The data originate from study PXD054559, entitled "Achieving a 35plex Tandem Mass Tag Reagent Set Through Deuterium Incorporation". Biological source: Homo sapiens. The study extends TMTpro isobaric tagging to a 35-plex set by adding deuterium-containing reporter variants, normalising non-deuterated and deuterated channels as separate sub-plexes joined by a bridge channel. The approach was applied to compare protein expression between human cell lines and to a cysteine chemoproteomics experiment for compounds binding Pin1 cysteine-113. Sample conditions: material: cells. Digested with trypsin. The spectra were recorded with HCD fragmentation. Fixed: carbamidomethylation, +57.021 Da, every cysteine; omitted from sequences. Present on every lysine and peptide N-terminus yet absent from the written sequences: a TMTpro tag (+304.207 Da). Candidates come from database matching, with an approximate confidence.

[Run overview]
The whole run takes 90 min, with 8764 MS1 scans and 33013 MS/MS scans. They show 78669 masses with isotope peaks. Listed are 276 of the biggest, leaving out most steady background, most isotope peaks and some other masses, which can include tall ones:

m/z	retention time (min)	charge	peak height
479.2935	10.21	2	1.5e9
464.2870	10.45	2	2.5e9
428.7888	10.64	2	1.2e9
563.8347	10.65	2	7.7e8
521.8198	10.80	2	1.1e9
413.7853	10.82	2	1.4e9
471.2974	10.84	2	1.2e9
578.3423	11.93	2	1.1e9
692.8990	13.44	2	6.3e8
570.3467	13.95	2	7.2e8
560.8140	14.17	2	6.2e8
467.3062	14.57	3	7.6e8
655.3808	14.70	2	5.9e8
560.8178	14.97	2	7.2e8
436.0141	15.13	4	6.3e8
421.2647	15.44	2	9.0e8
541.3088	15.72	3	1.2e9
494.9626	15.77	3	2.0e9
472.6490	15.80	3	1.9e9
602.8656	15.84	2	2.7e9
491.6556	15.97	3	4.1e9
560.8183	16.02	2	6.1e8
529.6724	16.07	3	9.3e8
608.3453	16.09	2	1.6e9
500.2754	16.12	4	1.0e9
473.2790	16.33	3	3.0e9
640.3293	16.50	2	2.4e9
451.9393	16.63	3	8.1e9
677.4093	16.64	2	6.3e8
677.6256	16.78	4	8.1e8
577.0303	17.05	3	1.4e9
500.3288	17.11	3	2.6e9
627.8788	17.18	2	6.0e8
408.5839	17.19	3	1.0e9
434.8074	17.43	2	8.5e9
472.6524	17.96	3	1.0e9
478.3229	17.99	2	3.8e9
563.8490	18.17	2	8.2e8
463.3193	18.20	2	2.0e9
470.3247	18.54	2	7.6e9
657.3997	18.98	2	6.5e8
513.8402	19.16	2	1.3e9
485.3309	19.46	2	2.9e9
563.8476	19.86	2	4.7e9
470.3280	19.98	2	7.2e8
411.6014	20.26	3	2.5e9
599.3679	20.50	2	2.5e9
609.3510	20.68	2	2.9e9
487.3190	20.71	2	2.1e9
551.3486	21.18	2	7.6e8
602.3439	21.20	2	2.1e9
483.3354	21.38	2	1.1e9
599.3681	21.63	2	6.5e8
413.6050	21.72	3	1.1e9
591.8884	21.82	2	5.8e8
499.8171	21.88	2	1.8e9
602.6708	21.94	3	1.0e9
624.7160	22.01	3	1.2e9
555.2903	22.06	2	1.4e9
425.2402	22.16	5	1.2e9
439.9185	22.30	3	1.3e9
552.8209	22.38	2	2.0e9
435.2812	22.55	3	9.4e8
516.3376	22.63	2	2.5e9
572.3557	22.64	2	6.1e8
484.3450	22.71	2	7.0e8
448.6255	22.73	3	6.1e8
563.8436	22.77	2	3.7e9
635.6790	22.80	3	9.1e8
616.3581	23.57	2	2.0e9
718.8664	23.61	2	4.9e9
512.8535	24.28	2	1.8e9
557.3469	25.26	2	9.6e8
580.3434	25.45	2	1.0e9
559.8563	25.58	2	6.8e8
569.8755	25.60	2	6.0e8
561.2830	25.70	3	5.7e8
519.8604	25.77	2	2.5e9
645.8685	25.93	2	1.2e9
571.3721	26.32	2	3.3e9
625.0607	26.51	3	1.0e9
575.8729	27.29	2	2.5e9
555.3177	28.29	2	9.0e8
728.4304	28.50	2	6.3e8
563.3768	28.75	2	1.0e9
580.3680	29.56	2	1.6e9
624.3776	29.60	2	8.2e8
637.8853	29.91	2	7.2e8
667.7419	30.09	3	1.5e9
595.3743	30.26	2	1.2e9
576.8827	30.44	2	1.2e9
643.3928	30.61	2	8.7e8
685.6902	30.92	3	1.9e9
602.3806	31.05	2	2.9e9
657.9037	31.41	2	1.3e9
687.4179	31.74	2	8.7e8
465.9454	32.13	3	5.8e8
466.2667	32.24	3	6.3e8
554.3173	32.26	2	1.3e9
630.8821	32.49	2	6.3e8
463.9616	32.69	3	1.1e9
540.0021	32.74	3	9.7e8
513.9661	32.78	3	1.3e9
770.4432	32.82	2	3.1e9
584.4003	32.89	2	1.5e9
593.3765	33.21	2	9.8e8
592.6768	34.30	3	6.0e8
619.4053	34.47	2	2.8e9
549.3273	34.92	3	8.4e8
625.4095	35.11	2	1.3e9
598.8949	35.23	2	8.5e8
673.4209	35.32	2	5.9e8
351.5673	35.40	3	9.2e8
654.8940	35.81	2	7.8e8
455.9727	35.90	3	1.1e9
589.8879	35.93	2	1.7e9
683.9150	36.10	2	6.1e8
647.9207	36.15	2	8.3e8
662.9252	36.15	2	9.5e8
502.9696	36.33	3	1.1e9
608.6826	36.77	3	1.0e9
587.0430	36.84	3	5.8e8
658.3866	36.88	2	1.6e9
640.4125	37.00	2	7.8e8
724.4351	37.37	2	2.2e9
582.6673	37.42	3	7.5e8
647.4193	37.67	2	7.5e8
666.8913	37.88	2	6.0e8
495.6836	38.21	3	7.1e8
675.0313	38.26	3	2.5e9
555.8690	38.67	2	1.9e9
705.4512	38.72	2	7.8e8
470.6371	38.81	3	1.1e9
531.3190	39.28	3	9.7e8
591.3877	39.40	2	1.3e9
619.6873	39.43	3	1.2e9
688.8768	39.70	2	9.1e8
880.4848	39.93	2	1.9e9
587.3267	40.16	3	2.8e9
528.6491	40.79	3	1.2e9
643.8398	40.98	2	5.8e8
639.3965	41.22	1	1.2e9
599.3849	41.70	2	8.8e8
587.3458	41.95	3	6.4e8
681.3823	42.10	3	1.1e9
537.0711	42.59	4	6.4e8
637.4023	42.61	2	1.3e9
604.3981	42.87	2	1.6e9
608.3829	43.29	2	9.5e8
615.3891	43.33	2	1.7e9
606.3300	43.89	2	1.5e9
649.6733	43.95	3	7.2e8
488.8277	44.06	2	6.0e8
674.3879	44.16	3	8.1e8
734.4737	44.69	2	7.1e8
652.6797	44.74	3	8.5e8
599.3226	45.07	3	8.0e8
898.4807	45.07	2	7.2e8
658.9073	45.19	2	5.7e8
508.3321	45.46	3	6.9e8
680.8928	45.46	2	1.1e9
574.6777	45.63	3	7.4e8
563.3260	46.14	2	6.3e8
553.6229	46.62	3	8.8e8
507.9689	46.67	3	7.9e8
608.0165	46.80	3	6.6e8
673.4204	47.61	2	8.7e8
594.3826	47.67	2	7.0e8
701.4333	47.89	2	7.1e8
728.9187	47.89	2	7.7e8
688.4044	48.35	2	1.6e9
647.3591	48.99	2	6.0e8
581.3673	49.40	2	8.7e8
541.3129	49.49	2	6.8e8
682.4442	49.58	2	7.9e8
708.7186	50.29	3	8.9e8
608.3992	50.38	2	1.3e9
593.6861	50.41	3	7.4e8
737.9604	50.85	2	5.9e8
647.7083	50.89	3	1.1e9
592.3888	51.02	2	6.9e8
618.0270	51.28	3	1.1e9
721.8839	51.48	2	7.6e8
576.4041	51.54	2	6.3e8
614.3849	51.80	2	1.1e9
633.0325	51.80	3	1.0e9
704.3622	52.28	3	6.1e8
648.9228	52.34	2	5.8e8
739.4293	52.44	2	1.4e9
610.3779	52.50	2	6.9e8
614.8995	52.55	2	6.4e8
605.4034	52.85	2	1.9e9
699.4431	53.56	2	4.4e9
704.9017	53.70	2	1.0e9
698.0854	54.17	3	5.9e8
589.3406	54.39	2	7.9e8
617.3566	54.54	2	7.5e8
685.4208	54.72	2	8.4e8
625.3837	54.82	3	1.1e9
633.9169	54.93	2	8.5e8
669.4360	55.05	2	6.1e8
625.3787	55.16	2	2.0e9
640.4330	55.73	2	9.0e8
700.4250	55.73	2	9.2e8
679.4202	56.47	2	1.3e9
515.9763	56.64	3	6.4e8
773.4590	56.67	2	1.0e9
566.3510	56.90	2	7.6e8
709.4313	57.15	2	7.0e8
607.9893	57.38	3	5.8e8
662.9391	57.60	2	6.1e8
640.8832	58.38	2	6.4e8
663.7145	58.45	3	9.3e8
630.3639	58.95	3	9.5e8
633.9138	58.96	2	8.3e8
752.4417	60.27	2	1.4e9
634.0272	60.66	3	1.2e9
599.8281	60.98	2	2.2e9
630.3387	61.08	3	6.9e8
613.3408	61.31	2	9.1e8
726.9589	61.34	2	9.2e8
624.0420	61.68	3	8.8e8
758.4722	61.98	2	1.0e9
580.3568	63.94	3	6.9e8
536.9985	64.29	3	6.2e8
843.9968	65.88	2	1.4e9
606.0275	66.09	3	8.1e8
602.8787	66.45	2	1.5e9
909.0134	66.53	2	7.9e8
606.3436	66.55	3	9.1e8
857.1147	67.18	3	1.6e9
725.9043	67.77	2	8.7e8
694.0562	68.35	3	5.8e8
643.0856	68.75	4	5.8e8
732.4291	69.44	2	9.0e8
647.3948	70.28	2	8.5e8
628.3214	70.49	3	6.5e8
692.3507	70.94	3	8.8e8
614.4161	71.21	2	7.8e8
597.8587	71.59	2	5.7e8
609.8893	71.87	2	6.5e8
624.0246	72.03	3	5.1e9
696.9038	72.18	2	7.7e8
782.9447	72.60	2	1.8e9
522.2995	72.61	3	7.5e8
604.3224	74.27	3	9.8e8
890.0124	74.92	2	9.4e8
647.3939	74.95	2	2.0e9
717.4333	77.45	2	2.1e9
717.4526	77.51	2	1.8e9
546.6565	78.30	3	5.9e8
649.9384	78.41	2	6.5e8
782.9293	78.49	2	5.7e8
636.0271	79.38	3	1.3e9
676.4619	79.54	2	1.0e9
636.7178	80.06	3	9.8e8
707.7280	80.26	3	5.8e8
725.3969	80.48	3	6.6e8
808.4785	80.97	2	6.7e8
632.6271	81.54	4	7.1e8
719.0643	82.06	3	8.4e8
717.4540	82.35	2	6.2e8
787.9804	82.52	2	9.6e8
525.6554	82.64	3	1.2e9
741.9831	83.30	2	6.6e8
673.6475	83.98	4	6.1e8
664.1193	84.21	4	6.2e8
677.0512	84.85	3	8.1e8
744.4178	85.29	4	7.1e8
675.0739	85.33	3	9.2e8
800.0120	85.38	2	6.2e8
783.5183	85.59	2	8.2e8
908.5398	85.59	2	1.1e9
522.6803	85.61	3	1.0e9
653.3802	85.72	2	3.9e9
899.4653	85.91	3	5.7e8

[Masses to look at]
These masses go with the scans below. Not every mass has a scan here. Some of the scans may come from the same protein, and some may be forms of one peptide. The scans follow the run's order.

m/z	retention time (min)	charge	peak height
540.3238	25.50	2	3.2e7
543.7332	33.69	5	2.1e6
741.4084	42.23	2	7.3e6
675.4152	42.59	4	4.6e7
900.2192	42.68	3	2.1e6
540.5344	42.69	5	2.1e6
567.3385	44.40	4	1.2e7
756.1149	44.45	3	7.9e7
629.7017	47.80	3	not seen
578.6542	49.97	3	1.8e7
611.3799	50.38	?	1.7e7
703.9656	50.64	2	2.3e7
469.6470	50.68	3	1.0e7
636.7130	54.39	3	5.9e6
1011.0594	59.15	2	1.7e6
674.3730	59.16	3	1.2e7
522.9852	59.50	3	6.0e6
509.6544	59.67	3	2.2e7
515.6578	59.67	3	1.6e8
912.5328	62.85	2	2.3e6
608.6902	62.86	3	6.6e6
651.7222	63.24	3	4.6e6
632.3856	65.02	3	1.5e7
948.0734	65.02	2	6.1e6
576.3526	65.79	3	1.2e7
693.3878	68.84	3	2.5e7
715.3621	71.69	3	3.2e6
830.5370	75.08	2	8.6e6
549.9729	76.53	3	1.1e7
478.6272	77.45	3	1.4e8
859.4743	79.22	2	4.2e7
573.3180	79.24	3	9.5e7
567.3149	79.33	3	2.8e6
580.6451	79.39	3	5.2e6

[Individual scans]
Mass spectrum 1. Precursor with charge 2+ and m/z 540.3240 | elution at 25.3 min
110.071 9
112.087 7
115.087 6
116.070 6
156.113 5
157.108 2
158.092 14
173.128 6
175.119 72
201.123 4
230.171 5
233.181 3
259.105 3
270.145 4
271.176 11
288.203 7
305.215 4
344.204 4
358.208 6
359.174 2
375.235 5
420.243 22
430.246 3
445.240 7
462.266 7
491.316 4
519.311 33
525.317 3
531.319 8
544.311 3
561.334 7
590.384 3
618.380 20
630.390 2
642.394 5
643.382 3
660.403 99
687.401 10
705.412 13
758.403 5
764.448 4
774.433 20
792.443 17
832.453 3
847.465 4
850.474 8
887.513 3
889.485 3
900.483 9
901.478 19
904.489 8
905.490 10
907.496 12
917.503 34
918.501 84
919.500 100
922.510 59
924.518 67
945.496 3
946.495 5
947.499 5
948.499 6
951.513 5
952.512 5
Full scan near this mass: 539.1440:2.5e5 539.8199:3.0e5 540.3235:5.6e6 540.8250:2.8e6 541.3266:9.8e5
Explained peaks:
| m/z | ion |
|---|---|
| 175.119 | y1 +R |
| 288.203 | y2 +L |
| 375.235 | y3 +S |
| 462.266 | y4 +S |
| 561.334 | y5 +V |
| 660.403 | y6 +V |
| 420.243 | b1 +D |
| 519.311 | b2 +V |
| 618.380 | b3 +V |
| 705.412 | b4 +S |
| 792.443 | b5 +S |
| 157.108 | y1-H2O |
| 158.092 | y1-NH3 |
| 271.176 | y2-NH3 |
| 358.208 | y3-NH3 |
| 445.240 | y4-NH3 |
| 544.311 | y5-NH3 |
| 642.394 | y6-H2O |
| 643.382 | y6-NH3 |
| 687.401 | b4-H2O |
| 774.433 | b5-H2O |
| 887.513 | b6-H2O |
| 491.316 | a2 |
| 590.384 | a3 |
| 764.448 | a5 |
| 531.319 | p-H2O++ |
| 173.128 | SL-CO internal |
| 201.123 | SL internal |
| 112.087 | R-NH3 immonium |
| 305.215 | tag ion |
Assignment: DVVSSLR (0.99)

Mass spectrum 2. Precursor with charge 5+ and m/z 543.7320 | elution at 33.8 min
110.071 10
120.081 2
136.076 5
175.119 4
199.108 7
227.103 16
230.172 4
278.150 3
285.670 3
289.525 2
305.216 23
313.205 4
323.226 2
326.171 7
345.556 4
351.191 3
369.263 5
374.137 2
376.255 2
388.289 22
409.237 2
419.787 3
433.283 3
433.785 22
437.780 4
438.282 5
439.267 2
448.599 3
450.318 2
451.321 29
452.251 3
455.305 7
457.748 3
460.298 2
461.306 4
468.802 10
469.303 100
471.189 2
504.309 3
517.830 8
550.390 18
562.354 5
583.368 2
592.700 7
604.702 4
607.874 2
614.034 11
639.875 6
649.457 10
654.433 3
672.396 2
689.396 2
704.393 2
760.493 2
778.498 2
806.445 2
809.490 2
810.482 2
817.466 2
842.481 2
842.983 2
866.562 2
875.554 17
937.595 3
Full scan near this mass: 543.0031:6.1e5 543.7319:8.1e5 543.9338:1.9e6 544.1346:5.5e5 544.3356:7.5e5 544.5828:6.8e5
Explained peaks:
| m/z | ion |
|---|---|
| 451.321 | y1 +K |
| 550.390 | y2 +V |
| 649.457 | y3 +V |
| 778.498 | y4 +E |
| 875.554 | y5 +P |
| 438.282 | y5++ |
| 654.433 | y6++ +K |
| 369.263 | b1++ +K |
| 866.562 | b2 +E |
| 433.785 | b2++ |
| 937.595 | b3 +A |
| 469.303 | b3++ |
| 517.830 | b4++ +P |
| 639.875 | b6++ +PM[+15.9949] |
| 704.393 | b7++ +E |
| 614.034 | b8+++ +K |
| 689.396 | b10+++ +PE |
| 760.493 | y4-H2O |
| 460.298 | b3-H2O++ |
| 199.108 | PE-CO internal |
| 227.103 | PE internal |
| 326.171 | PEV internal |
| 374.137 | PM[+15.9949]E internal |
| 471.189 | PPM[+15.9949]E internal |
| 562.354 | EK internal |
| 806.445 | PM[+15.9949]EK internal |
| 305.216 | tag ion |
Assignment: KEAPPM[+15.9949]EKPEVVK (0.99)

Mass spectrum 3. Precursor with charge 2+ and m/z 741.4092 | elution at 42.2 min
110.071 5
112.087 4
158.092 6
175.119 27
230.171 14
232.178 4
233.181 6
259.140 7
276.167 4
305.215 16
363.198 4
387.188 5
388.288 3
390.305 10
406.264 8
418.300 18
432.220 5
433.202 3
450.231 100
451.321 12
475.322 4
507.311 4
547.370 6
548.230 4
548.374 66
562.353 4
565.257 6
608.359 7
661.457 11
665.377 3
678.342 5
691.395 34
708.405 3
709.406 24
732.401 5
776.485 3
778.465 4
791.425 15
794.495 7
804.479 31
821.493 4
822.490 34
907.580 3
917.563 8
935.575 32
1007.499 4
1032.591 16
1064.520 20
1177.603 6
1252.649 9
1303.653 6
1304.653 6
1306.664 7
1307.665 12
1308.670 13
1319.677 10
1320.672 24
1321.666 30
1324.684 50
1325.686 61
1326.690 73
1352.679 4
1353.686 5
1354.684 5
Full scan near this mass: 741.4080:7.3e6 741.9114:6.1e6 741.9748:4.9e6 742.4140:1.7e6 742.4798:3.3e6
Explained peaks:
| m/z | ion |
|---|---|
| 175.119 | y1 +R |
| 276.167 | y2 +T |
| 363.198 | y3 +S |
| 450.231 | y4 +S |
| 565.257 | y5 +D |
| 678.342 | y6 +I |
| 791.425 | y7 +I |
| 1007.499 | y9 +SE |
| 1064.520 | y10 +G |
| 418.300 | b1 +L |
| 475.322 | b2 +G |
| 562.353 | b3 +S |
| 691.395 | b4 +E |
| 804.479 | b5 +I |
| 917.563 | b6 +I |
| 1032.591 | b7 +D |
| 158.092 | y1-NH3 |
| 259.140 | y2-NH3 |
| 432.220 | y4-H2O |
| 433.202 | y4-NH3 |
| 548.230 | y5-NH3 |
| 390.305 | a1 |
| 776.485 | a5 |
| 732.401 | p-H2O++ |
| 387.188 | GSEI internal |
| 112.087 | R-NH3 immonium |
| 305.215 | tag ion |
Assignment: LGSEIIDSSTR (0.99)

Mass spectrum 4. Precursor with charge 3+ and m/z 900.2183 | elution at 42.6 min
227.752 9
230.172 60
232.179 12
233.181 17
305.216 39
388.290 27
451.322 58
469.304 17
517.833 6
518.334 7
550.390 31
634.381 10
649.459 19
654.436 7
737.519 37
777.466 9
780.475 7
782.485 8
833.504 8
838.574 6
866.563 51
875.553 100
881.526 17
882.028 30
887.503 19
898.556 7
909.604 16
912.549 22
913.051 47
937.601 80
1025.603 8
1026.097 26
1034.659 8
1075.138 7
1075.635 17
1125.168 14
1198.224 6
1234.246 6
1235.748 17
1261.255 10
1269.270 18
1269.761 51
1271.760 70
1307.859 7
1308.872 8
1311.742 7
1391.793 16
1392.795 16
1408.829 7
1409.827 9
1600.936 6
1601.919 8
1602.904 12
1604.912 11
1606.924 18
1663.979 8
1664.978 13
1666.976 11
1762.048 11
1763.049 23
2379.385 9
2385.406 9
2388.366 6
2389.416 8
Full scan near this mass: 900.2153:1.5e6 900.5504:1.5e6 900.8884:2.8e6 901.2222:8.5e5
Compared with scan 2, the neutral mass is about 15.99 Da lighter. The peaks in common include scan 2's b3, b3++, b4++, y1, y2, y3, y5 and y6++.
Explained peaks:
| m/z | ion |
|---|---|
| 451.322 | y1 +K |
| 550.390 | y2 +V |
| 649.459 | y3 +V |
| 875.553 | y5 +PE |
| 1307.859 | y6 +K |
| 654.436 | y6++ |
| 1664.978 | y9 +PME |
| 1762.048 | y10 +P |
| 881.526 | y10++ |
| 737.519 | b1 +K |
| 866.563 | b2 +E |
| 937.601 | b3 +A |
| 469.304 | b3++ |
| 1034.659 | b4 +P |
| 517.833 | b4++ |
| 1391.793 | b7 +PME |
| 912.549 | b8++ +K |
| 1025.603 | b10++ +PE |
| 1075.138 | b11++ +V |
| 838.574 | a2 |
| 909.604 | a3 |
| 887.503 | PPMEK internal |
| 305.216 | tag ion |
| 518.334 | b4++ M+1 |
| 882.028 | y10++ M+1 |
| 913.051 | b8++ M+1 |
| 1075.635 | b11++ M+1 |
| 1308.872 | y6 M+1 |
| 1392.795 | b7 M+1 |
| 1763.049 | y10 M+1 |
Assignment: KEAPPMEKPEVVK (0.99)

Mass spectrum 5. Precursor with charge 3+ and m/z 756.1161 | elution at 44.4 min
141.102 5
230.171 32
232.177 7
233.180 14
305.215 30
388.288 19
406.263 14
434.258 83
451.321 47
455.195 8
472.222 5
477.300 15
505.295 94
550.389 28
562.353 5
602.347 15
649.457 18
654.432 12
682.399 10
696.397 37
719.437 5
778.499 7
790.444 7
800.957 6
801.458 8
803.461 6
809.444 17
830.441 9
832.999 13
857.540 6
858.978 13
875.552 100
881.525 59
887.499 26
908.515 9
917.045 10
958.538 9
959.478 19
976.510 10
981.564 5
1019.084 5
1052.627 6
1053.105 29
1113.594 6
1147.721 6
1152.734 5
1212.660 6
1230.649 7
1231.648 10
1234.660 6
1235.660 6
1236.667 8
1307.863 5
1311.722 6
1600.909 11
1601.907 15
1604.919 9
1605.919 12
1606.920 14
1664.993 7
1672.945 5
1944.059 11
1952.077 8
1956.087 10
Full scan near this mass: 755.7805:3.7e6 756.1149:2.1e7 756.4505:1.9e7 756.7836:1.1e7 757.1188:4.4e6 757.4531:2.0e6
Relative to scan 4, this peptide measures about 432.31 Da lighter. Recurring here: that scan's y1, y2, y3, y5, y6, y6++, y9 and y10++. Moved by the same mass, divided by the ion's charge: that scan's b2 to 434.258 (b1 here), b3 to 505.295 (b2 here), b4 to 602.347 (b3 here), b7 to 959.478 (b6 here), b8++ to 696.397 (b7++ here).
Explained peaks:
| m/z | ion |
|---|---|
| 451.321 | y1 +K |
| 550.389 | y2 +V |
| 649.457 | y3 +V |
| 778.499 | y4 +E |
| 875.552 | y5 +P |
| 1307.863 | y6 +K |
| 654.432 | y6++ |
| 1664.993 | y9 +PME |
| 832.999 | y9++ |
| 881.525 | y10++ +P |
| 917.045 | y11++ +A |
| 434.258 | b1 +E |
| 505.295 | b2 +A |
| 602.347 | b3 +P |
| 830.441 | b5 +PM |
| 959.478 | b6 +E |
| 696.397 | b7++ +K |
| 809.444 | b9++ +PE |
| 858.978 | b10++ +V |
| 908.515 | b11++ +V |
| 857.540 | y5-H2O |
| 406.263 | a1 |
| 477.300 | a2 |
| 455.195 | PPME internal |
| 562.353 | EK internal |
| 790.444 | PMEK internal |
| 887.499 | PPMEK internal |
| 305.215 | tag ion |
Assignment: EAPPMEKPEVVK (0.99)

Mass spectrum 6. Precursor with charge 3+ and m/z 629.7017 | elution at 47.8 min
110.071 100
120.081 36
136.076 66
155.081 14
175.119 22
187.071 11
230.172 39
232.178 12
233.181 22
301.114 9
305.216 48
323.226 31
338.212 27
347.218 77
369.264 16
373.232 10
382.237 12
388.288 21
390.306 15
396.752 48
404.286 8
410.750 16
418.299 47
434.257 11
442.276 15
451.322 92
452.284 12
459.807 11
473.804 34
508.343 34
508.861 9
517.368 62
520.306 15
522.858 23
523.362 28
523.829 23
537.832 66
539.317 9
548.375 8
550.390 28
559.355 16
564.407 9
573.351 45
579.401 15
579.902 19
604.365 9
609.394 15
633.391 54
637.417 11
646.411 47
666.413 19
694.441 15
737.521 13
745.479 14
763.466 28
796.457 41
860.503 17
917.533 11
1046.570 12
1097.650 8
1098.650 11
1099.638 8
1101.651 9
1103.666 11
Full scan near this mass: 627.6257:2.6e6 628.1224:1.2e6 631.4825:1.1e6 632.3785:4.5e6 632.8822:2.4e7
Explained peaks:
| m/z | ion |
|---|---|
| 451.322 | y1 +K |
| 508.343 | y2 +G |
| 609.394 | y3 +T |
| 666.413 | y4 +G |
| 763.466 | y5 +P |
| 382.237 | y5++ |
| 520.306 | b3 +AGS |
| 633.391 | b4 +L |
| 796.457 | b5 +Y |
| 373.232 | y5-H2O++ |
| 136.076 | Y immonium |
| 305.216 | tag ion |
Assignment: AGSLYLSGAPGTGK (0.99)

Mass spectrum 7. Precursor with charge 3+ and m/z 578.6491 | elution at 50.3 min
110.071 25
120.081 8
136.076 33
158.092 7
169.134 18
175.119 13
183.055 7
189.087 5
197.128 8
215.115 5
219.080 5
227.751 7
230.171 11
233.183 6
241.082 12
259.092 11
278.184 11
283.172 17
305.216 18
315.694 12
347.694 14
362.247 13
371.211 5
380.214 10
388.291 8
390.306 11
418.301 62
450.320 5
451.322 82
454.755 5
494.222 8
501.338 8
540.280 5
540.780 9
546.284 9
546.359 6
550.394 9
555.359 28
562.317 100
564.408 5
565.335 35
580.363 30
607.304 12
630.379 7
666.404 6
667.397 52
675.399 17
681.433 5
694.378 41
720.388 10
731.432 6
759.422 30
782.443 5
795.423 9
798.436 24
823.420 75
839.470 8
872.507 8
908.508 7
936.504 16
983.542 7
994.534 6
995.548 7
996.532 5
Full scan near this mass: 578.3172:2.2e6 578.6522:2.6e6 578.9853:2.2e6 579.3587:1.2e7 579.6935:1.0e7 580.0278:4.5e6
Explained peaks:
| m/z | ion |
|---|---|
| 451.322 | y1 +K |
| 580.363 | y2 +E |
| 667.397 | y3 +S |
| 798.436 | y4 +M |
| 418.301 | b1 +L |
| 565.335 | b2 +M[+15.9949] |
| 694.378 | b3 +E |
| 823.420 | b4 +E |
| 936.504 | b5 +I |
| 501.338 | b2-CH4SO |
| 630.379 | b3-CH4SO |
| 759.422 | b4-CH4SO |
| 872.507 | b5-CH4SO |
| 390.306 | a1 |
| 795.423 | a4 |
| 908.508 | a5 |
| 219.080 | MS internal |
| 241.082 | EE-H2O internal |
| 259.092 | EE internal |
| 305.216 | tag ion |
Assignment: LM[+15.9949]EEIMSEK (0.99)

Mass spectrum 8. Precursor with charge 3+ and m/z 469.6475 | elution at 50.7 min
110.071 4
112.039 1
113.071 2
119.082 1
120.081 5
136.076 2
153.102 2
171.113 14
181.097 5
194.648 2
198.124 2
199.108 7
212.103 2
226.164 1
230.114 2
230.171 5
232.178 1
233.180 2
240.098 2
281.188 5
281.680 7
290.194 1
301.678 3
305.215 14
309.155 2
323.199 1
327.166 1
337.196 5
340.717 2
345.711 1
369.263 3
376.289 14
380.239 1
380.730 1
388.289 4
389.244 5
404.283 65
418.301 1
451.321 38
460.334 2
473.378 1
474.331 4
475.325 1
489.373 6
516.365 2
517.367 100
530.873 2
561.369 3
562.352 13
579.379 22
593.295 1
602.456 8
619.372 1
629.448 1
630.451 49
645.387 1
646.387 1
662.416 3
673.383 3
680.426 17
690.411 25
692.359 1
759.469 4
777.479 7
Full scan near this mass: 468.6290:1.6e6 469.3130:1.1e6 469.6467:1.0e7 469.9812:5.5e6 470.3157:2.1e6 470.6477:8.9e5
Explained peaks:
| m/z | ion |
|---|---|
| 451.321 | y1 +K |
| 226.164 | y1++ |
| 579.379 | y2 +Q |
| 290.194 | y2++ |
| 680.426 | y3 +T |
| 340.717 | y3++ |
| 777.479 | y4 +P |
| 389.244 | y4++ |
| 404.283 | b1 +V |
| 517.367 | b2 +L |
| 630.451 | b3 +L |
| 561.369 | y2-H2O |
| 562.352 | y2-NH3 |
| 281.680 | y2-NH3++ |
| 662.416 | y3-H2O |
| 759.469 | y4-H2O |
| 380.239 | y4-H2O++ |
| 380.730 | y4-NH3++ |
| 376.289 | a1 |
| 489.373 | a2 |
| 602.456 | a3 |
| 171.113 | PT-CO internal |
| 181.097 | PT-H2O internal |
| 199.108 | PT internal |
| 212.103 | TQ-H2O internal |
| 230.114 | TQ internal |
| 309.155 | PTQ-H2O internal |
| 327.166 | PTQ internal |
| 305.215 | tag ion |
Assignment: VLLPTQK (0.99)

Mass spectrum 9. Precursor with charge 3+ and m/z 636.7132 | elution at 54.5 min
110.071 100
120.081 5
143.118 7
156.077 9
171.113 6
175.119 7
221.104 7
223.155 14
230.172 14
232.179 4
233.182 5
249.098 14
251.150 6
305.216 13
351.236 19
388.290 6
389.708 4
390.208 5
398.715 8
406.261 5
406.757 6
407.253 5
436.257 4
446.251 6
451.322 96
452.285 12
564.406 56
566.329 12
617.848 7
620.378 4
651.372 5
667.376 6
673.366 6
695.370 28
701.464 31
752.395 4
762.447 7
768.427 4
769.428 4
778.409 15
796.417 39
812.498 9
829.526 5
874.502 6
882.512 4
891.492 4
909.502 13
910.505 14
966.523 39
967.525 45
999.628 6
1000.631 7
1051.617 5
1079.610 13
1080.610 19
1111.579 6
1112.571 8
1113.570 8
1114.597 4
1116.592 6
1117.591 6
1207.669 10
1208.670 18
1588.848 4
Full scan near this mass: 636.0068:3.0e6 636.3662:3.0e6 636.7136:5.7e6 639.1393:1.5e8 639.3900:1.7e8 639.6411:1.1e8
Explained peaks:
| m/z | ion |
|---|---|
| 451.322 | y1 +K |
| 564.406 | y2 +I |
| 701.464 | y3 +H |
| 351.236 | y3++ |
| 829.526 | y4 +Q |
| 999.628 | y6 +GL |
| 452.285 | b1 +F |
| 566.329 | b2 +N |
| 695.370 | b3 +E |
| 796.417 | b4 +T |
| 909.502 | b5 +I |
| 966.523 | b6 +G |
| 1079.610 | b7 +L |
| 1207.669 | b8 +Q |
| 812.498 | y4-NH3 |
| 778.409 | b4-H2O |
| 891.492 | b5-H2O |
| 667.376 | a3 |
| 768.427 | a4 |
| 1051.617 | a7 |
| 143.118 | IG-CO internal |
| 171.113 | IG internal |
| 223.155 | HI-CO internal |
| 251.150 | HI internal |
| 110.071 | H immonium |
| 120.081 | F immonium |
| 305.216 | tag ion |
| 910.505 | b5 M+1 |
| 967.525 | b6 M+1 |
| 1000.631 | y6 M+1 |
Assignment: FNETIGLQHIK (0.99)

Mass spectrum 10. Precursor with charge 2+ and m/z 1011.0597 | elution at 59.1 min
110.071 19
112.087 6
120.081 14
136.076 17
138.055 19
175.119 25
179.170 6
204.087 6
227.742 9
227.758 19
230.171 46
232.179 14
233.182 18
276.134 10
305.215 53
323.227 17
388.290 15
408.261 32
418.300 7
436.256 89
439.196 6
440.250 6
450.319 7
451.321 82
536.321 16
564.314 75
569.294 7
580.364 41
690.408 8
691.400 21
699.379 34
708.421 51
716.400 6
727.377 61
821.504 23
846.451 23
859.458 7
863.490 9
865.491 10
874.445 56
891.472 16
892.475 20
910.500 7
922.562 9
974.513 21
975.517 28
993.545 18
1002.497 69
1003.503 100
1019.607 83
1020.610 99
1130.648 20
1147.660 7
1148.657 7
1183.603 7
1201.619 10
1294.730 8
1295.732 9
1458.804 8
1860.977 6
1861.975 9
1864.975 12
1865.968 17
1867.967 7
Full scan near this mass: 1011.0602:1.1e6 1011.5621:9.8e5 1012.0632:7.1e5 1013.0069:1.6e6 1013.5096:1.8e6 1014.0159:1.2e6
Explained peaks:
| m/z | ion |
|---|---|
| 451.321 | y1 +K |
| 580.364 | y2 +E |
| 708.421 | y3 +Q |
| 821.504 | y4 +I |
| 922.562 | y5 +T |
| 1019.607 | y6 +P |
| 1147.660 | y7 +Q |
| 1294.730 | y8 +F |
| 436.256 | b1 +M |
| 564.314 | b2 +Q |
| 727.377 | b3 +Y |
| 874.445 | b4 +F |
| 1002.497 | b5 +Q |
| 690.408 | y3-H2O |
| 691.400 | y3-NH3 |
| 1130.648 | y7-NH3 |
| 408.261 | a1 |
| 536.321 | a2 |
| 699.379 | a3 |
| 846.451 | a4 |
| 974.513 | a5 |
| 276.134 | FQ internal |
| 439.196 | QYF internal |
| 440.250 | QPTI internal |
| 569.294 | PTIQE internal |
| 120.081 | F immonium |
| 136.076 | Y immonium |
| 305.215 | tag ion |
| 1020.610 | y6 M+1 |
| 1148.657 | y7 M+1 |
| 1295.732 | y8 M+1 |
Assignment: MQYFQPTIQEK (0.99)

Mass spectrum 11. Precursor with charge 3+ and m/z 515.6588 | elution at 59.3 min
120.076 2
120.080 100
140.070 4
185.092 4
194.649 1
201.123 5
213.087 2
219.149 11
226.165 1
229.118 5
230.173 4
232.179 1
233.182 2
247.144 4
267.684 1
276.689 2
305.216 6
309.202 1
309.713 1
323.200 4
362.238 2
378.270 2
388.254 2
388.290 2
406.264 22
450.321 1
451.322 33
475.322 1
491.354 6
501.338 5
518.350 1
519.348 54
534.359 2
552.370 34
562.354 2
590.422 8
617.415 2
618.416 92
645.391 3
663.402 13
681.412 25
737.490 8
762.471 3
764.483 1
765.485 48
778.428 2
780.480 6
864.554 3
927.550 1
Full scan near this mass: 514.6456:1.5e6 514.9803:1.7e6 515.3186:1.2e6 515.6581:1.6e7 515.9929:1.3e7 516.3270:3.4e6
Explained peaks:
| m/z | ion |
|---|---|
| 451.322 | y1 +K |
| 226.165 | y1++ |
| 552.370 | y2 +T |
| 276.689 | y2++ |
| 681.412 | y3 +E |
| 780.480 | y4 +V |
| 927.550 | y5 +F |
| 406.264 | b1 +T |
| 519.348 | b2 +I |
| 618.416 | b3 +V |
| 765.485 | b4 +F |
| 864.554 | b5 +V |
| 534.359 | y2-H2O |
| 267.684 | y2-H2O++ |
| 663.402 | y3-H2O |
| 762.471 | y4-H2O |
| 501.338 | b2-H2O |
| 378.270 | a1 |
| 491.354 | a2 |
| 590.422 | a3 |
| 737.490 | a4 |
| 201.123 | VE-CO internal |
| 219.149 | VF-CO internal |
| 229.118 | VE internal |
| 247.144 | VF internal |
| 120.080 | F immonium |
| 305.216 | tag ion |
Assignment: TIVFVETK (0.60); TLVFVETK (0.40)

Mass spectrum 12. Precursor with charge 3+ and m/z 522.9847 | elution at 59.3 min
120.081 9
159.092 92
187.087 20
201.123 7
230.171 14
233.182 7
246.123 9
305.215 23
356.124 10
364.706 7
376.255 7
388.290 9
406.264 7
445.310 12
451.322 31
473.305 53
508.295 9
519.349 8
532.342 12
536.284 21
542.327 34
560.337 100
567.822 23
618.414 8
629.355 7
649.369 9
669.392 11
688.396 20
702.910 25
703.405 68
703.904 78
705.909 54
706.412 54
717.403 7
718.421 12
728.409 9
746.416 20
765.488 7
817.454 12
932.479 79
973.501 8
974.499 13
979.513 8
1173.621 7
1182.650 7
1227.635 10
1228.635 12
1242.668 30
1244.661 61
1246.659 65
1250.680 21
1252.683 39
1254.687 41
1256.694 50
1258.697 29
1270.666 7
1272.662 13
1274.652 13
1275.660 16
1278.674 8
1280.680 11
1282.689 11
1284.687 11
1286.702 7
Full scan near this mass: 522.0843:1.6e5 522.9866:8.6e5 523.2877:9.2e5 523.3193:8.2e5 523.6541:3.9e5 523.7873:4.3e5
Explained peaks:
| m/z | ion |
|---|---|
| 451.322 | y1 +K |
| 406.264 | b1 +T |
| 519.349 | b2 +I |
| 618.414 | b3 +V |
| 765.488 | b4 +F |
| 120.081 | F immonium |
| 305.215 | tag ion |
Assignment: TIVFVETK with a sodium ion in place of a proton (+21.982 Da); the site is not settled (0.30); TLVFVETK with a sodium ion in place of a proton (+21.982 Da) (unlocalised) (0.10)

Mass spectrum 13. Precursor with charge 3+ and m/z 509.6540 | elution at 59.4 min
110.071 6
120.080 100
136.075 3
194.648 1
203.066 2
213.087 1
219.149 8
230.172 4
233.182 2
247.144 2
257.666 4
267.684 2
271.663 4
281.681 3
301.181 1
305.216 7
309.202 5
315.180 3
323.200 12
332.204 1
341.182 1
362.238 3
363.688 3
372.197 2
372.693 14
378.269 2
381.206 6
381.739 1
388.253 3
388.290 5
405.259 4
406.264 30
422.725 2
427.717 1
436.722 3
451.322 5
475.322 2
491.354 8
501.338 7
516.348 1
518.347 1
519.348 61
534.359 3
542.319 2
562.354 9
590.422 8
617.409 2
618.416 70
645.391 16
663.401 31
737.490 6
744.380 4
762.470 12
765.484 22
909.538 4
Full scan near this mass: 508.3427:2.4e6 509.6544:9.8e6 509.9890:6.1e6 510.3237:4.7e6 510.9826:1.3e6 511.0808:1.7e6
Explained peaks:
| m/z | ion |
|---|---|
| 451.322 | y1 +K |
| 534.359 | y2 +T[-18.0106] |
| 267.684 | y2++ |
| 663.401 | y3 +E |
| 332.204 | y3++ |
| 762.470 | y4 +V |
| 381.739 | y4++ |
| 909.538 | y5 +F |
| 406.264 | b1 +T |
| 519.348 | b2 +I |
| 618.416 | b3 +V |
| 765.484 | b4 +F |
| 516.348 | y2-H2O |
| 645.391 | y3-H2O |
| 323.200 | y3-H2O++ |
| 501.338 | b2-H2O |
| 378.269 | a1 |
| 491.354 | a2 |
| 590.422 | a3 |
| 737.490 | a4 |
| 213.087 | ET[-18.0106] internal |
| 219.149 | VF-CO internal |
| 247.144 | VF internal |
| 120.080 | F immonium |
| 305.216 | tag ion |
Assignment: TIVFVET[-18.0106]K (0.70); TLVFVET[-18.0106]K (0.20)

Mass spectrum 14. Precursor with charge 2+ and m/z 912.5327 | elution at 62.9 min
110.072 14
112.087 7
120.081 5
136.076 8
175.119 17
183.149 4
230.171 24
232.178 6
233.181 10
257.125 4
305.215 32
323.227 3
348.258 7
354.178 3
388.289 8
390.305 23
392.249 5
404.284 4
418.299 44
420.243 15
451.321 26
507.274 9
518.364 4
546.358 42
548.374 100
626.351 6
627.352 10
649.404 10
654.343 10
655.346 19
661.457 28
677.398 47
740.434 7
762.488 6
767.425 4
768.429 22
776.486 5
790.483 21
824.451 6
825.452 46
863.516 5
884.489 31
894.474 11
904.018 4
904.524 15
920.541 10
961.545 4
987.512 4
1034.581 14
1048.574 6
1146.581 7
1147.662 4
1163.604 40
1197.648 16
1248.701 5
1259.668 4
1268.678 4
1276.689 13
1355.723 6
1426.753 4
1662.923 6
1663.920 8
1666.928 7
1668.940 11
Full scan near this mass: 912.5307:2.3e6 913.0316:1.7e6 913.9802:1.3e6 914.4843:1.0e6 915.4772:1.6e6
Explained peaks:
| m/z | ion |
|---|---|
| 451.321 | y1 +K |
| 548.374 | y2 +P |
| 661.457 | y3 +L |
| 776.486 | y4 +D |
| 863.516 | y5 +S |
| 920.541 | y6 +G |
| 1034.581 | y7 +N |
| 1147.662 | y8 +I |
| 418.299 | b1 +I |
| 546.358 | b2 +Q |
| 677.398 | b3 +M |
| 790.483 | b4 +I |
| 904.524 | b5 +N |
| 961.545 | b6 +G |
| 1048.574 | b7 +S |
| 1163.604 | b8 +D |
| 1276.689 | b9 +L |
| 1146.581 | b8-NH3 |
| 1259.668 | b9-NH3 |
| 1355.723 | b10-H2O |
| 390.305 | a1 |
| 518.364 | a2 |
| 649.404 | a3 |
| 762.488 | a4 |
| 1248.701 | a9 |
| 904.018 | p-NH3++ |
| 305.215 | tag ion |
Assignment: IQMINGSDLPK (0.99)

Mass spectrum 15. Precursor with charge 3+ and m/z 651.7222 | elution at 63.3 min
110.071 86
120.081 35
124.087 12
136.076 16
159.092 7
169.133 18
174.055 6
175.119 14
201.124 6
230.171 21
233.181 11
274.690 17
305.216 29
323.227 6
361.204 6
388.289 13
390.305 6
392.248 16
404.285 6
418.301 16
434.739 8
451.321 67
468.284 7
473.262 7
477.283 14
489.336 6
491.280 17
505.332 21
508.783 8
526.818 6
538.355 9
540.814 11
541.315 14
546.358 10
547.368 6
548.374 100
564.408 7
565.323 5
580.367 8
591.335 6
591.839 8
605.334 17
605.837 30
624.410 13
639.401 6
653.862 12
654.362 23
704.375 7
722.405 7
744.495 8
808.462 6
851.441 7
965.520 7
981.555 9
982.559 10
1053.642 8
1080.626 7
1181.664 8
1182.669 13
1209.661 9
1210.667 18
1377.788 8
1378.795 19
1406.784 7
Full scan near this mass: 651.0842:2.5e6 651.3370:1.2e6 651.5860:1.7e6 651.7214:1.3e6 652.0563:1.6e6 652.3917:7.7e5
Explained peaks:
| m/z | ion |
|---|---|
| 451.321 | y1 +K |
| 548.374 | y2 +P |
| 274.690 | y2++ |
| 744.495 | y4 +PV |
| 361.204 | b3++ +RME |
| 434.739 | b4++ +F |
| 981.555 | b5 +L |
| 491.280 | b5++ |
| 1080.626 | b6 +V |
| 540.814 | b6++ |
| 1209.661 | b7 +E |
| 605.334 | b7++ |
| 653.862 | b8++ +P |
| 704.375 | b3-NH3 |
| 851.441 | b4-NH3 |
| 1181.664 | a7 |
| 120.081 | F immonium |
| 305.216 | tag ion |
| 541.315 | b6++ M+1 |
| 982.559 | b5 M+1 |
Assignment: RMEFLVEPVPK (0.99)

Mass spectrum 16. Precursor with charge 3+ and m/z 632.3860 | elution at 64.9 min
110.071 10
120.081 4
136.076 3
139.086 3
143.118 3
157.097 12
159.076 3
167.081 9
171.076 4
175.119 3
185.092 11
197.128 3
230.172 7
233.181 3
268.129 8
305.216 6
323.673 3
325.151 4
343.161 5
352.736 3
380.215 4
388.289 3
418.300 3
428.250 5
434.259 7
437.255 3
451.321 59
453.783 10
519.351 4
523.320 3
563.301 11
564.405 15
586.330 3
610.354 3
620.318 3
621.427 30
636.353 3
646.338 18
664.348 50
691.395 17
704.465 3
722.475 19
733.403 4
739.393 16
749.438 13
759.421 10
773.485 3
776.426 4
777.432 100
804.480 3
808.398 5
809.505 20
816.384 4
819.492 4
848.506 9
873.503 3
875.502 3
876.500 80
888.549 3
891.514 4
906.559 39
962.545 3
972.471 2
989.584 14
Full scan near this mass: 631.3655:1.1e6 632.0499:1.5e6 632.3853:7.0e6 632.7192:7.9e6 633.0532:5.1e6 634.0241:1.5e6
Explained peaks:
| m/z | ion |
|---|---|
| 451.321 | y1 +K |
| 564.405 | y2 +I |
| 621.427 | y3 +G |
| 722.475 | y4 +T |
| 809.505 | y5 +S |
| 906.559 | y6 +P |
| 453.783 | y6++ |
| 434.259 | b1 +E |
| 563.301 | b2 +E |
| 664.348 | b3 +T |
| 777.432 | b4 +L |
| 876.500 | b5 +V |
| 989.584 | b6 +I |
| 704.465 | y4-H2O |
| 352.736 | y4-H2O++ |
| 888.549 | y6-H2O |
| 646.338 | b3-H2O |
| 759.421 | b4-H2O |
| 636.353 | a3 |
| 749.438 | a4 |
| 848.506 | a5 |
| 157.097 | PS-CO internal |
| 159.076 | TG internal |
| 167.081 | PS-H2O internal |
| 185.092 | PS internal |
| 343.161 | PSTG internal |
| 305.216 | tag ion |
Assignment: EETLVIPSTGIK (0.99)

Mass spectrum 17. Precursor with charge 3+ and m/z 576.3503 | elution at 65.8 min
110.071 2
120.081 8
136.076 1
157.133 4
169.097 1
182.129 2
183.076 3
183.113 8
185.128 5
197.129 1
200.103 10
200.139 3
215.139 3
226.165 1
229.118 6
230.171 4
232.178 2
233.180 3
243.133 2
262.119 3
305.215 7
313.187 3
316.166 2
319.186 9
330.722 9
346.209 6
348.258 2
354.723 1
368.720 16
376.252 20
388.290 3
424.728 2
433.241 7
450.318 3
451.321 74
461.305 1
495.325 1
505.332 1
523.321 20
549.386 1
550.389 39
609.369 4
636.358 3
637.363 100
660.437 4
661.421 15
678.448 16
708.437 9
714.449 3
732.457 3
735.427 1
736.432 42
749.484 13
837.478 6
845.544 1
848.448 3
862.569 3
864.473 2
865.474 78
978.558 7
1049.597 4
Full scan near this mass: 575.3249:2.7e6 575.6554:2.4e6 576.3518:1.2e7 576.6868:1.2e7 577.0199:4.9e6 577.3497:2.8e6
Explained peaks:
| m/z | ion |
|---|---|
| 451.321 | y1 +K |
| 226.165 | y1++ |
| 550.389 | y2 +V |
| 678.448 | y3 +Q |
| 749.484 | y4 +A |
| 862.569 | y5 +L |
| 376.252 | b1 +A |
| 523.321 | b2 +F |
| 637.363 | b3 +N |
| 736.432 | b4 +V |
| 865.474 | b5 +E |
| 978.558 | b6 +L |
| 1049.597 | b7 +A |
| 660.437 | y3-H2O |
| 661.421 | y3-NH3 |
| 732.457 | y4-NH3 |
| 845.544 | y5-NH3 |
| 848.448 | b5-NH3 |
| 348.258 | a1 |
| 495.325 | a2 |
| 609.369 | a3 |
| 708.437 | a4 |
| 837.478 | a5 |
| 157.133 | LA-CO internal |
| 185.128 | LA internal |
| 200.103 | AQ internal |
| 215.139 | EL-CO internal |
| 229.118 | VE internal |
| 243.133 | EL internal |
| 262.119 | FN internal |
| 313.187 | LAQ internal |
| 120.081 | F immonium |
| 305.215 | tag ion |
Assignment: AFNVELAQVK (0.99)

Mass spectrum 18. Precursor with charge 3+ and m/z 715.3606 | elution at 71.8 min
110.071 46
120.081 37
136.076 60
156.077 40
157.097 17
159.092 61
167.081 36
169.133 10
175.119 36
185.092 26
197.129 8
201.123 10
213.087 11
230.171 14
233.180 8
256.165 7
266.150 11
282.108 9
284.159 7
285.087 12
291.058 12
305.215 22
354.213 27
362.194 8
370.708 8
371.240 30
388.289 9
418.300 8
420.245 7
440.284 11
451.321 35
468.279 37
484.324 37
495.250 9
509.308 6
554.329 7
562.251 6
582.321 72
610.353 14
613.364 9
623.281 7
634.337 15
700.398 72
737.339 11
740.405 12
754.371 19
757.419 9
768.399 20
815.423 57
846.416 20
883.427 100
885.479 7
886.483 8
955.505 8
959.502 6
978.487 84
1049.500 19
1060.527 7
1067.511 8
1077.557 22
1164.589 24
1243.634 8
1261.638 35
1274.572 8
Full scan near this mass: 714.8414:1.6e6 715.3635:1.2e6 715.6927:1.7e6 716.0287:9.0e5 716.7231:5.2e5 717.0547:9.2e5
Explained peaks:
| m/z | ion |
|---|---|
| 175.119 | y1 +R |
| 371.240 | y3 +PV |
| 484.324 | y4 +L |
| 613.364 | y5 +E |
| 700.398 | y6 +S |
| 815.423 | y7 +D |
| 978.487 | y8 +Y |
| 1077.557 | y9 +V |
| 1164.589 | y10 +S |
| 1261.638 | y11 +P |
| 468.279 | b1 +Y |
| 582.321 | b2 +N |
| 768.399 | b3 +W |
| 883.427 | b4 +D |
| 1067.511 | b6 +PS |
| 354.213 | y3-NH3 |
| 1060.527 | y9-NH3 |
| 1243.634 | y11-H2O |
| 1049.500 | b6-H2O |
| 440.284 | a1 |
| 554.329 | a2 |
| 740.405 | a3 |
| 157.097 | PS-CO internal |
| 167.081 | PS-H2O internal |
| 169.133 | PV-CO internal |
| 185.092 | PS internal |
| 197.129 | PV internal |
| 213.087 | DP internal |
| 266.150 | PSV-H2O internal |
| 284.159 | PSV internal |
| 562.251 | PSVYD internal |
| 136.076 | Y immonium |
| 159.092 | W immonium |
| 305.215 | tag ion |
Assignment: YNWDPSVYDSELPVR (0.99)

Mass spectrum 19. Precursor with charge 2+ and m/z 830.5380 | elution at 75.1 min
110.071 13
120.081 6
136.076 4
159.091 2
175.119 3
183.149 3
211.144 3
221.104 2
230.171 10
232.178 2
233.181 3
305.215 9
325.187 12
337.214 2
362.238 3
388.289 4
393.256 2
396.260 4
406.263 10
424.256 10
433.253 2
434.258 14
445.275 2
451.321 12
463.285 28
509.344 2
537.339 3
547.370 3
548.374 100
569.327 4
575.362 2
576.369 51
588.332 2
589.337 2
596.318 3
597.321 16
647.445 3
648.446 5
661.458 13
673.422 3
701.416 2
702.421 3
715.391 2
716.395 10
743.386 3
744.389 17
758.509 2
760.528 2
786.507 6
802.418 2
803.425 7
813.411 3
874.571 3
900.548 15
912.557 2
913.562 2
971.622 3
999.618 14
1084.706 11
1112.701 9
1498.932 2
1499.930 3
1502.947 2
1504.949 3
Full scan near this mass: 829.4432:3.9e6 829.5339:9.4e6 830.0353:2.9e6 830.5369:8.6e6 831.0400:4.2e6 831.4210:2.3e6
Explained peaks:
| m/z | ion |
|---|---|
| 451.321 | y1 +K |
| 548.374 | y2 +P |
| 661.458 | y3 +L |
| 760.528 | y4 +V |
| 874.571 | y5 +N |
| 1084.706 | y7 +PL |
| 406.263 | b1 +T |
| 463.285 | b2 +G |
| 576.369 | b3 +I |
| 673.422 | b4 +P |
| 786.507 | b5 +L |
| 900.548 | b6 +N |
| 999.618 | b7 +V |
| 1112.701 | b8 +L |
| 445.275 | b2-H2O |
| 758.509 | a5 |
| 971.622 | a7 |
| 183.149 | IP-CO internal |
| 211.144 | IP internal |
| 325.187 | PLN internal |
| 424.256 | PLNV internal |
| 537.339 | PLNVL internal |
| 305.215 | tag ion |
Assignment: TGIPLNVLPK (0.99)

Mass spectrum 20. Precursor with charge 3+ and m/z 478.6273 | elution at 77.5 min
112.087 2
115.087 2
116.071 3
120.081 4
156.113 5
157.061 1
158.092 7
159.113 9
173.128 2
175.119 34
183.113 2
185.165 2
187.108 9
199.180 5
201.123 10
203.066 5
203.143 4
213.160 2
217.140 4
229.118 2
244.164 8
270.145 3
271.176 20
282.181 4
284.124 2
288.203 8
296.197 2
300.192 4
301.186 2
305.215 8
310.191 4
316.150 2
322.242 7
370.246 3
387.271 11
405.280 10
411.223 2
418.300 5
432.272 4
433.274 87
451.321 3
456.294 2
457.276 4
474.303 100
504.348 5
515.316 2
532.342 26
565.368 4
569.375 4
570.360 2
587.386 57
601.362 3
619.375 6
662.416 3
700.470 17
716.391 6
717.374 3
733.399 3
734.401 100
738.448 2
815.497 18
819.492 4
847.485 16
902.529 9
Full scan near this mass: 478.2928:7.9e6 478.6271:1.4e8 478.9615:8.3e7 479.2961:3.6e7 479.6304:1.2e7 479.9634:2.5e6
Explained peaks:
| m/z | ion |
|---|---|
| 175.119 | y1 +R |
| 288.203 | y2 +L |
| 387.271 | y3 +V |
| 474.303 | y4 +S |
| 587.386 | y5 +I |
| 700.470 | y6 +L |
| 815.497 | y7 +D |
| 902.529 | y8 +S |
| 433.274 | b1 +Q |
| 532.342 | b2 +V |
| 619.375 | b3 +S |
| 734.401 | b4 +D |
| 847.485 | b5 +L |
| 158.092 | y1-NH3 |
| 271.176 | y2-NH3 |
| 370.246 | y3-NH3 |
| 456.294 | y4-H2O |
| 457.276 | y4-NH3 |
| 569.375 | y5-H2O |
| 570.360 | y5-NH3 |
| 515.316 | b2-NH3 |
| 601.362 | b3-H2O |
| 716.391 | b4-H2O |
| 717.374 | b4-NH3 |
| 405.280 | a1 |
| 504.348 | a2 |
| 819.492 | a5 |
| 159.113 | VS-CO internal |
| 173.128 | IS-CO internal |
| 183.113 | IS-H2O internal |
| 185.165 | VL-CO internal |
| 187.108 | VS internal |
| 201.123 | IS internal |
| 203.066 | SD internal |
| 213.160 | VL internal |
| 229.118 | DL internal |
| 282.181 | ISV-H2O internal |
| 300.192 | ISV internal |
| 316.150 | SDL internal |
| 112.087 | R-NH3 immonium |
| 305.215 | tag ion |
Assignment: QVSDLISVLR (0.99)

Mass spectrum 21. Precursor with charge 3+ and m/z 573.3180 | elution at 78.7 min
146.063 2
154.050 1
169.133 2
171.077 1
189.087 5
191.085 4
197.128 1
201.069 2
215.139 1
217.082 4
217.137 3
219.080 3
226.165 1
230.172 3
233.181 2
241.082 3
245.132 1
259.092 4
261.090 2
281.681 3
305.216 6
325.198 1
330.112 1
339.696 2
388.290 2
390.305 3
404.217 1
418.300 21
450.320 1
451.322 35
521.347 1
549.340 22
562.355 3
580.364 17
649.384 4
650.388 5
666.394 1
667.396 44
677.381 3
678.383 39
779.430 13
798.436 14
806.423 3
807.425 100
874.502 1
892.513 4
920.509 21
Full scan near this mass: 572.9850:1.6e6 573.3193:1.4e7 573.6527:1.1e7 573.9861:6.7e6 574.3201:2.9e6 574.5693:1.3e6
Compared with scan 7, the neutral mass is about 15.99 Da lighter. The peaks in common include scan 7's b1, y1, y2, y3 and y4. Shifted by that mass: that scan's b2 to 549.340, b3 to 678.383, b4 to 807.425, b5 to 920.509.
Explained peaks:
| m/z | ion |
|---|---|
| 451.322 | y1 +K |
| 226.165 | y1++ |
| 580.364 | y2 +E |
| 667.396 | y3 +S |
| 798.436 | y4 +M |
| 418.300 | b1 +L |
| 549.340 | b2 +M |
| 678.383 | b3 +E |
| 807.425 | b4 +E |
| 920.509 | b5 +I |
| 562.355 | y2-H2O |
| 281.681 | y2-H2O++ |
| 649.384 | y3-H2O |
| 325.198 | y3-H2O++ |
| 390.305 | a1 |
| 521.347 | a2 |
| 650.388 | a3 |
| 779.430 | a4 |
| 892.513 | a5 |
| 189.087 | SE-CO internal |
| 191.085 | MS-CO internal |
| 201.069 | MS-H2O internal |
| 217.082 | SE internal |
| 217.137 | IM-CO internal |
| 219.080 | MS internal |
| 241.082 | EE-H2O internal |
| 245.132 | IM internal |
| 259.092 | EE internal |
| 261.090 | ME internal |
| 305.216 | tag ion |
Assignment: LMEEIMSEK (0.99)

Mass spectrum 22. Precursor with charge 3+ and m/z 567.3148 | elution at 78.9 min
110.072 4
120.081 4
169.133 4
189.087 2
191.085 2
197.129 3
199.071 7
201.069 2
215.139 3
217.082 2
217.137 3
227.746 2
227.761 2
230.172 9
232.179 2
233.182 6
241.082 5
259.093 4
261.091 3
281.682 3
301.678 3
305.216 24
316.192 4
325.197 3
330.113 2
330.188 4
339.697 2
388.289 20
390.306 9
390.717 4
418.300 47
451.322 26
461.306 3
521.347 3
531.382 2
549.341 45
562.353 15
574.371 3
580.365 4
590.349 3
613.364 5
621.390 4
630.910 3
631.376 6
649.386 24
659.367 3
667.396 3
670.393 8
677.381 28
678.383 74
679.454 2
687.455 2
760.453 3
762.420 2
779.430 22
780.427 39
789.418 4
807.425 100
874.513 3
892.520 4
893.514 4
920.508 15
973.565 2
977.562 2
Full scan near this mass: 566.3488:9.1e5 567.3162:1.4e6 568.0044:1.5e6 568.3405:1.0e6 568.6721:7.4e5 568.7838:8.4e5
Explained peaks: no assignments
Assignment: no peptide assigned

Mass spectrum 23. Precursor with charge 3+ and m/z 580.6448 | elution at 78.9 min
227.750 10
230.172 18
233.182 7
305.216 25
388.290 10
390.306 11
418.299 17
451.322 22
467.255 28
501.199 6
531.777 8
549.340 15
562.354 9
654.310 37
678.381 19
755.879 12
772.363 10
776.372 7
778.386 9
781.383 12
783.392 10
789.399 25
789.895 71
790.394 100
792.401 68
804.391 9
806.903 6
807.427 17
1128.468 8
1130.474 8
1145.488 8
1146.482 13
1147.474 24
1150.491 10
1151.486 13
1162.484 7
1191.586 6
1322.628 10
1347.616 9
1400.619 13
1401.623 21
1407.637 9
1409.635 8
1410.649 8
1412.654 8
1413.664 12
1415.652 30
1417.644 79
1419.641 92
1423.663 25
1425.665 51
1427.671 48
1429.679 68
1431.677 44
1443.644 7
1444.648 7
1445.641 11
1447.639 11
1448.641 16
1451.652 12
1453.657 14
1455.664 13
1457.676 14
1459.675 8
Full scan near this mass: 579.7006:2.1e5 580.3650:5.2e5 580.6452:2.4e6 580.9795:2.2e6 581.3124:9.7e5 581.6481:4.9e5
Explained peaks:
| m/z | ion |
|---|---|
| 451.322 | y1 +K |
| 467.255 | y5++ |
| 531.777 | y6++ +E |
| 1191.586 | y7 +E |
| 1322.628 | y8 +M |
| 418.299 | b1 +L |
| 549.340 | b2 +M |
| 678.381 | b3 +E |
| 807.427 | b4 +E |
| 390.306 | a1 |
| 305.216 | tag ion |
Assignment: LMEEIMSEK, carrying a sodium ion in place of a proton (+21.982 Da) at an undetermined site (0.40)

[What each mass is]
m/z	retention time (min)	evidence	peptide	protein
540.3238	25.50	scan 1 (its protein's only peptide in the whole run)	DVVSSLR	PPAN (rests on one peptide)
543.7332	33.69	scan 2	KEAPPM[+15.9949]EKPEVVK	RPS15
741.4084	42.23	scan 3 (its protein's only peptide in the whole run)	LGSEIIDSSTR	DSTYK (rests on one peptide)
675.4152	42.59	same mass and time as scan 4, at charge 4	KEAPPMEKPEVVK	RPS15
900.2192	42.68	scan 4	KEAPPMEKPEVVK	RPS15
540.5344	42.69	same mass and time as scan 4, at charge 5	KEAPPMEKPEVVK	RPS15
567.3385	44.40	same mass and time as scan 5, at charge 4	EAPPMEKPEVVK	RPS15
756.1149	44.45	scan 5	EAPPMEKPEVVK	RPS15
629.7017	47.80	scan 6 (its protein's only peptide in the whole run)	AGSLYLSGAPGTGK	CDC6 (rests on one peptide)
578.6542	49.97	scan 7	LM[+15.9949]EEIMSEK	DDX5
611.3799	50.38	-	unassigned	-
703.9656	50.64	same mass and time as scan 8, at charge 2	VLLPTQK	LTV1
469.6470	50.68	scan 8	VLLPTQK	LTV1
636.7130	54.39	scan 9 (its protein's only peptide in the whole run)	FNETIGLQHIK	PGS1 (rests on one peptide)
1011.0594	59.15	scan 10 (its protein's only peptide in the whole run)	MQYFQPTIQEK	XRN1 (rests on one peptide)
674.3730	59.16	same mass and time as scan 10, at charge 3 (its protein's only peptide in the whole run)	MQYFQPTIQEK	XRN1 (rests on one peptide)
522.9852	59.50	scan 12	TIVFVETK with a sodium ion in place of a proton (+21.982 Da) (unlocalised) (only a guess)	DDX5 (or a close relative), if the peptide is right
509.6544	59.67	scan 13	TIVFVET[-18.0106]K (I or L uncertain)	DDX5 (or a close relative)
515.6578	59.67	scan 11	TIVFVETK (I or L uncertain)	DDX5 (or a close relative)
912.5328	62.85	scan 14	IQMINGSDLPK	LTV1
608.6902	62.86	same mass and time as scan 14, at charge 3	IQMINGSDLPK	LTV1
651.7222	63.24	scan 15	RMEFLVEPVPK	ENGASE
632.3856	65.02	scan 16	EETLVIPSTGIK	LTV1
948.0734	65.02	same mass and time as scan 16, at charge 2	EETLVIPSTGIK	LTV1
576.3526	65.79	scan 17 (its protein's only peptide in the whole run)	AFNVELAQVK	NDUFAF6 (rests on one peptide)
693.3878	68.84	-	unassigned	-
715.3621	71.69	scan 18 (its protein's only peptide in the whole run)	YNWDPSVYDSELPVR	DEAF1 (rests on one peptide)
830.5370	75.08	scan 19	TGIPLNVLPK	LTV1
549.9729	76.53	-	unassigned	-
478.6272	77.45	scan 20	QVSDLISVLR	DDX5
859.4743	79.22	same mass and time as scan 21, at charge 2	LMEEIMSEK	DDX5
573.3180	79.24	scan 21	LMEEIMSEK	DDX5
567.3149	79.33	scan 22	unassigned	-
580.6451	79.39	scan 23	LMEEIMSEK, carrying a sodium ion in place of a proton (+21.982 Da) at an undetermined site (only a guess)	DDX5, if the peptide is right

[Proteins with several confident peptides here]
- Scans 2, 4 and 5: 2 peptides of Small ribosomal subunit protein uS19 (RPS15, P62841). These scans cover residues 65-77 of its 145 residues.
- Scans 7, 11, 13, 20 and 21: 3 peptides of Probable ATP-dependent RNA helicase DDX5 (DDX5, P17844). These scans cover residues 332-340, 344-351 and 452-461 of its 614 residues. 1 of the peptides could also come from a close relative. Scans 12 and 23 may belong here too.
- Scans 8, 14, 16 and 19: 4 peptides of Protein LTV1 homolog (LTV1, Q96GA3). These scans cover residues 39-45, 97-108, 382-391 and 402-412 of its 475 residues.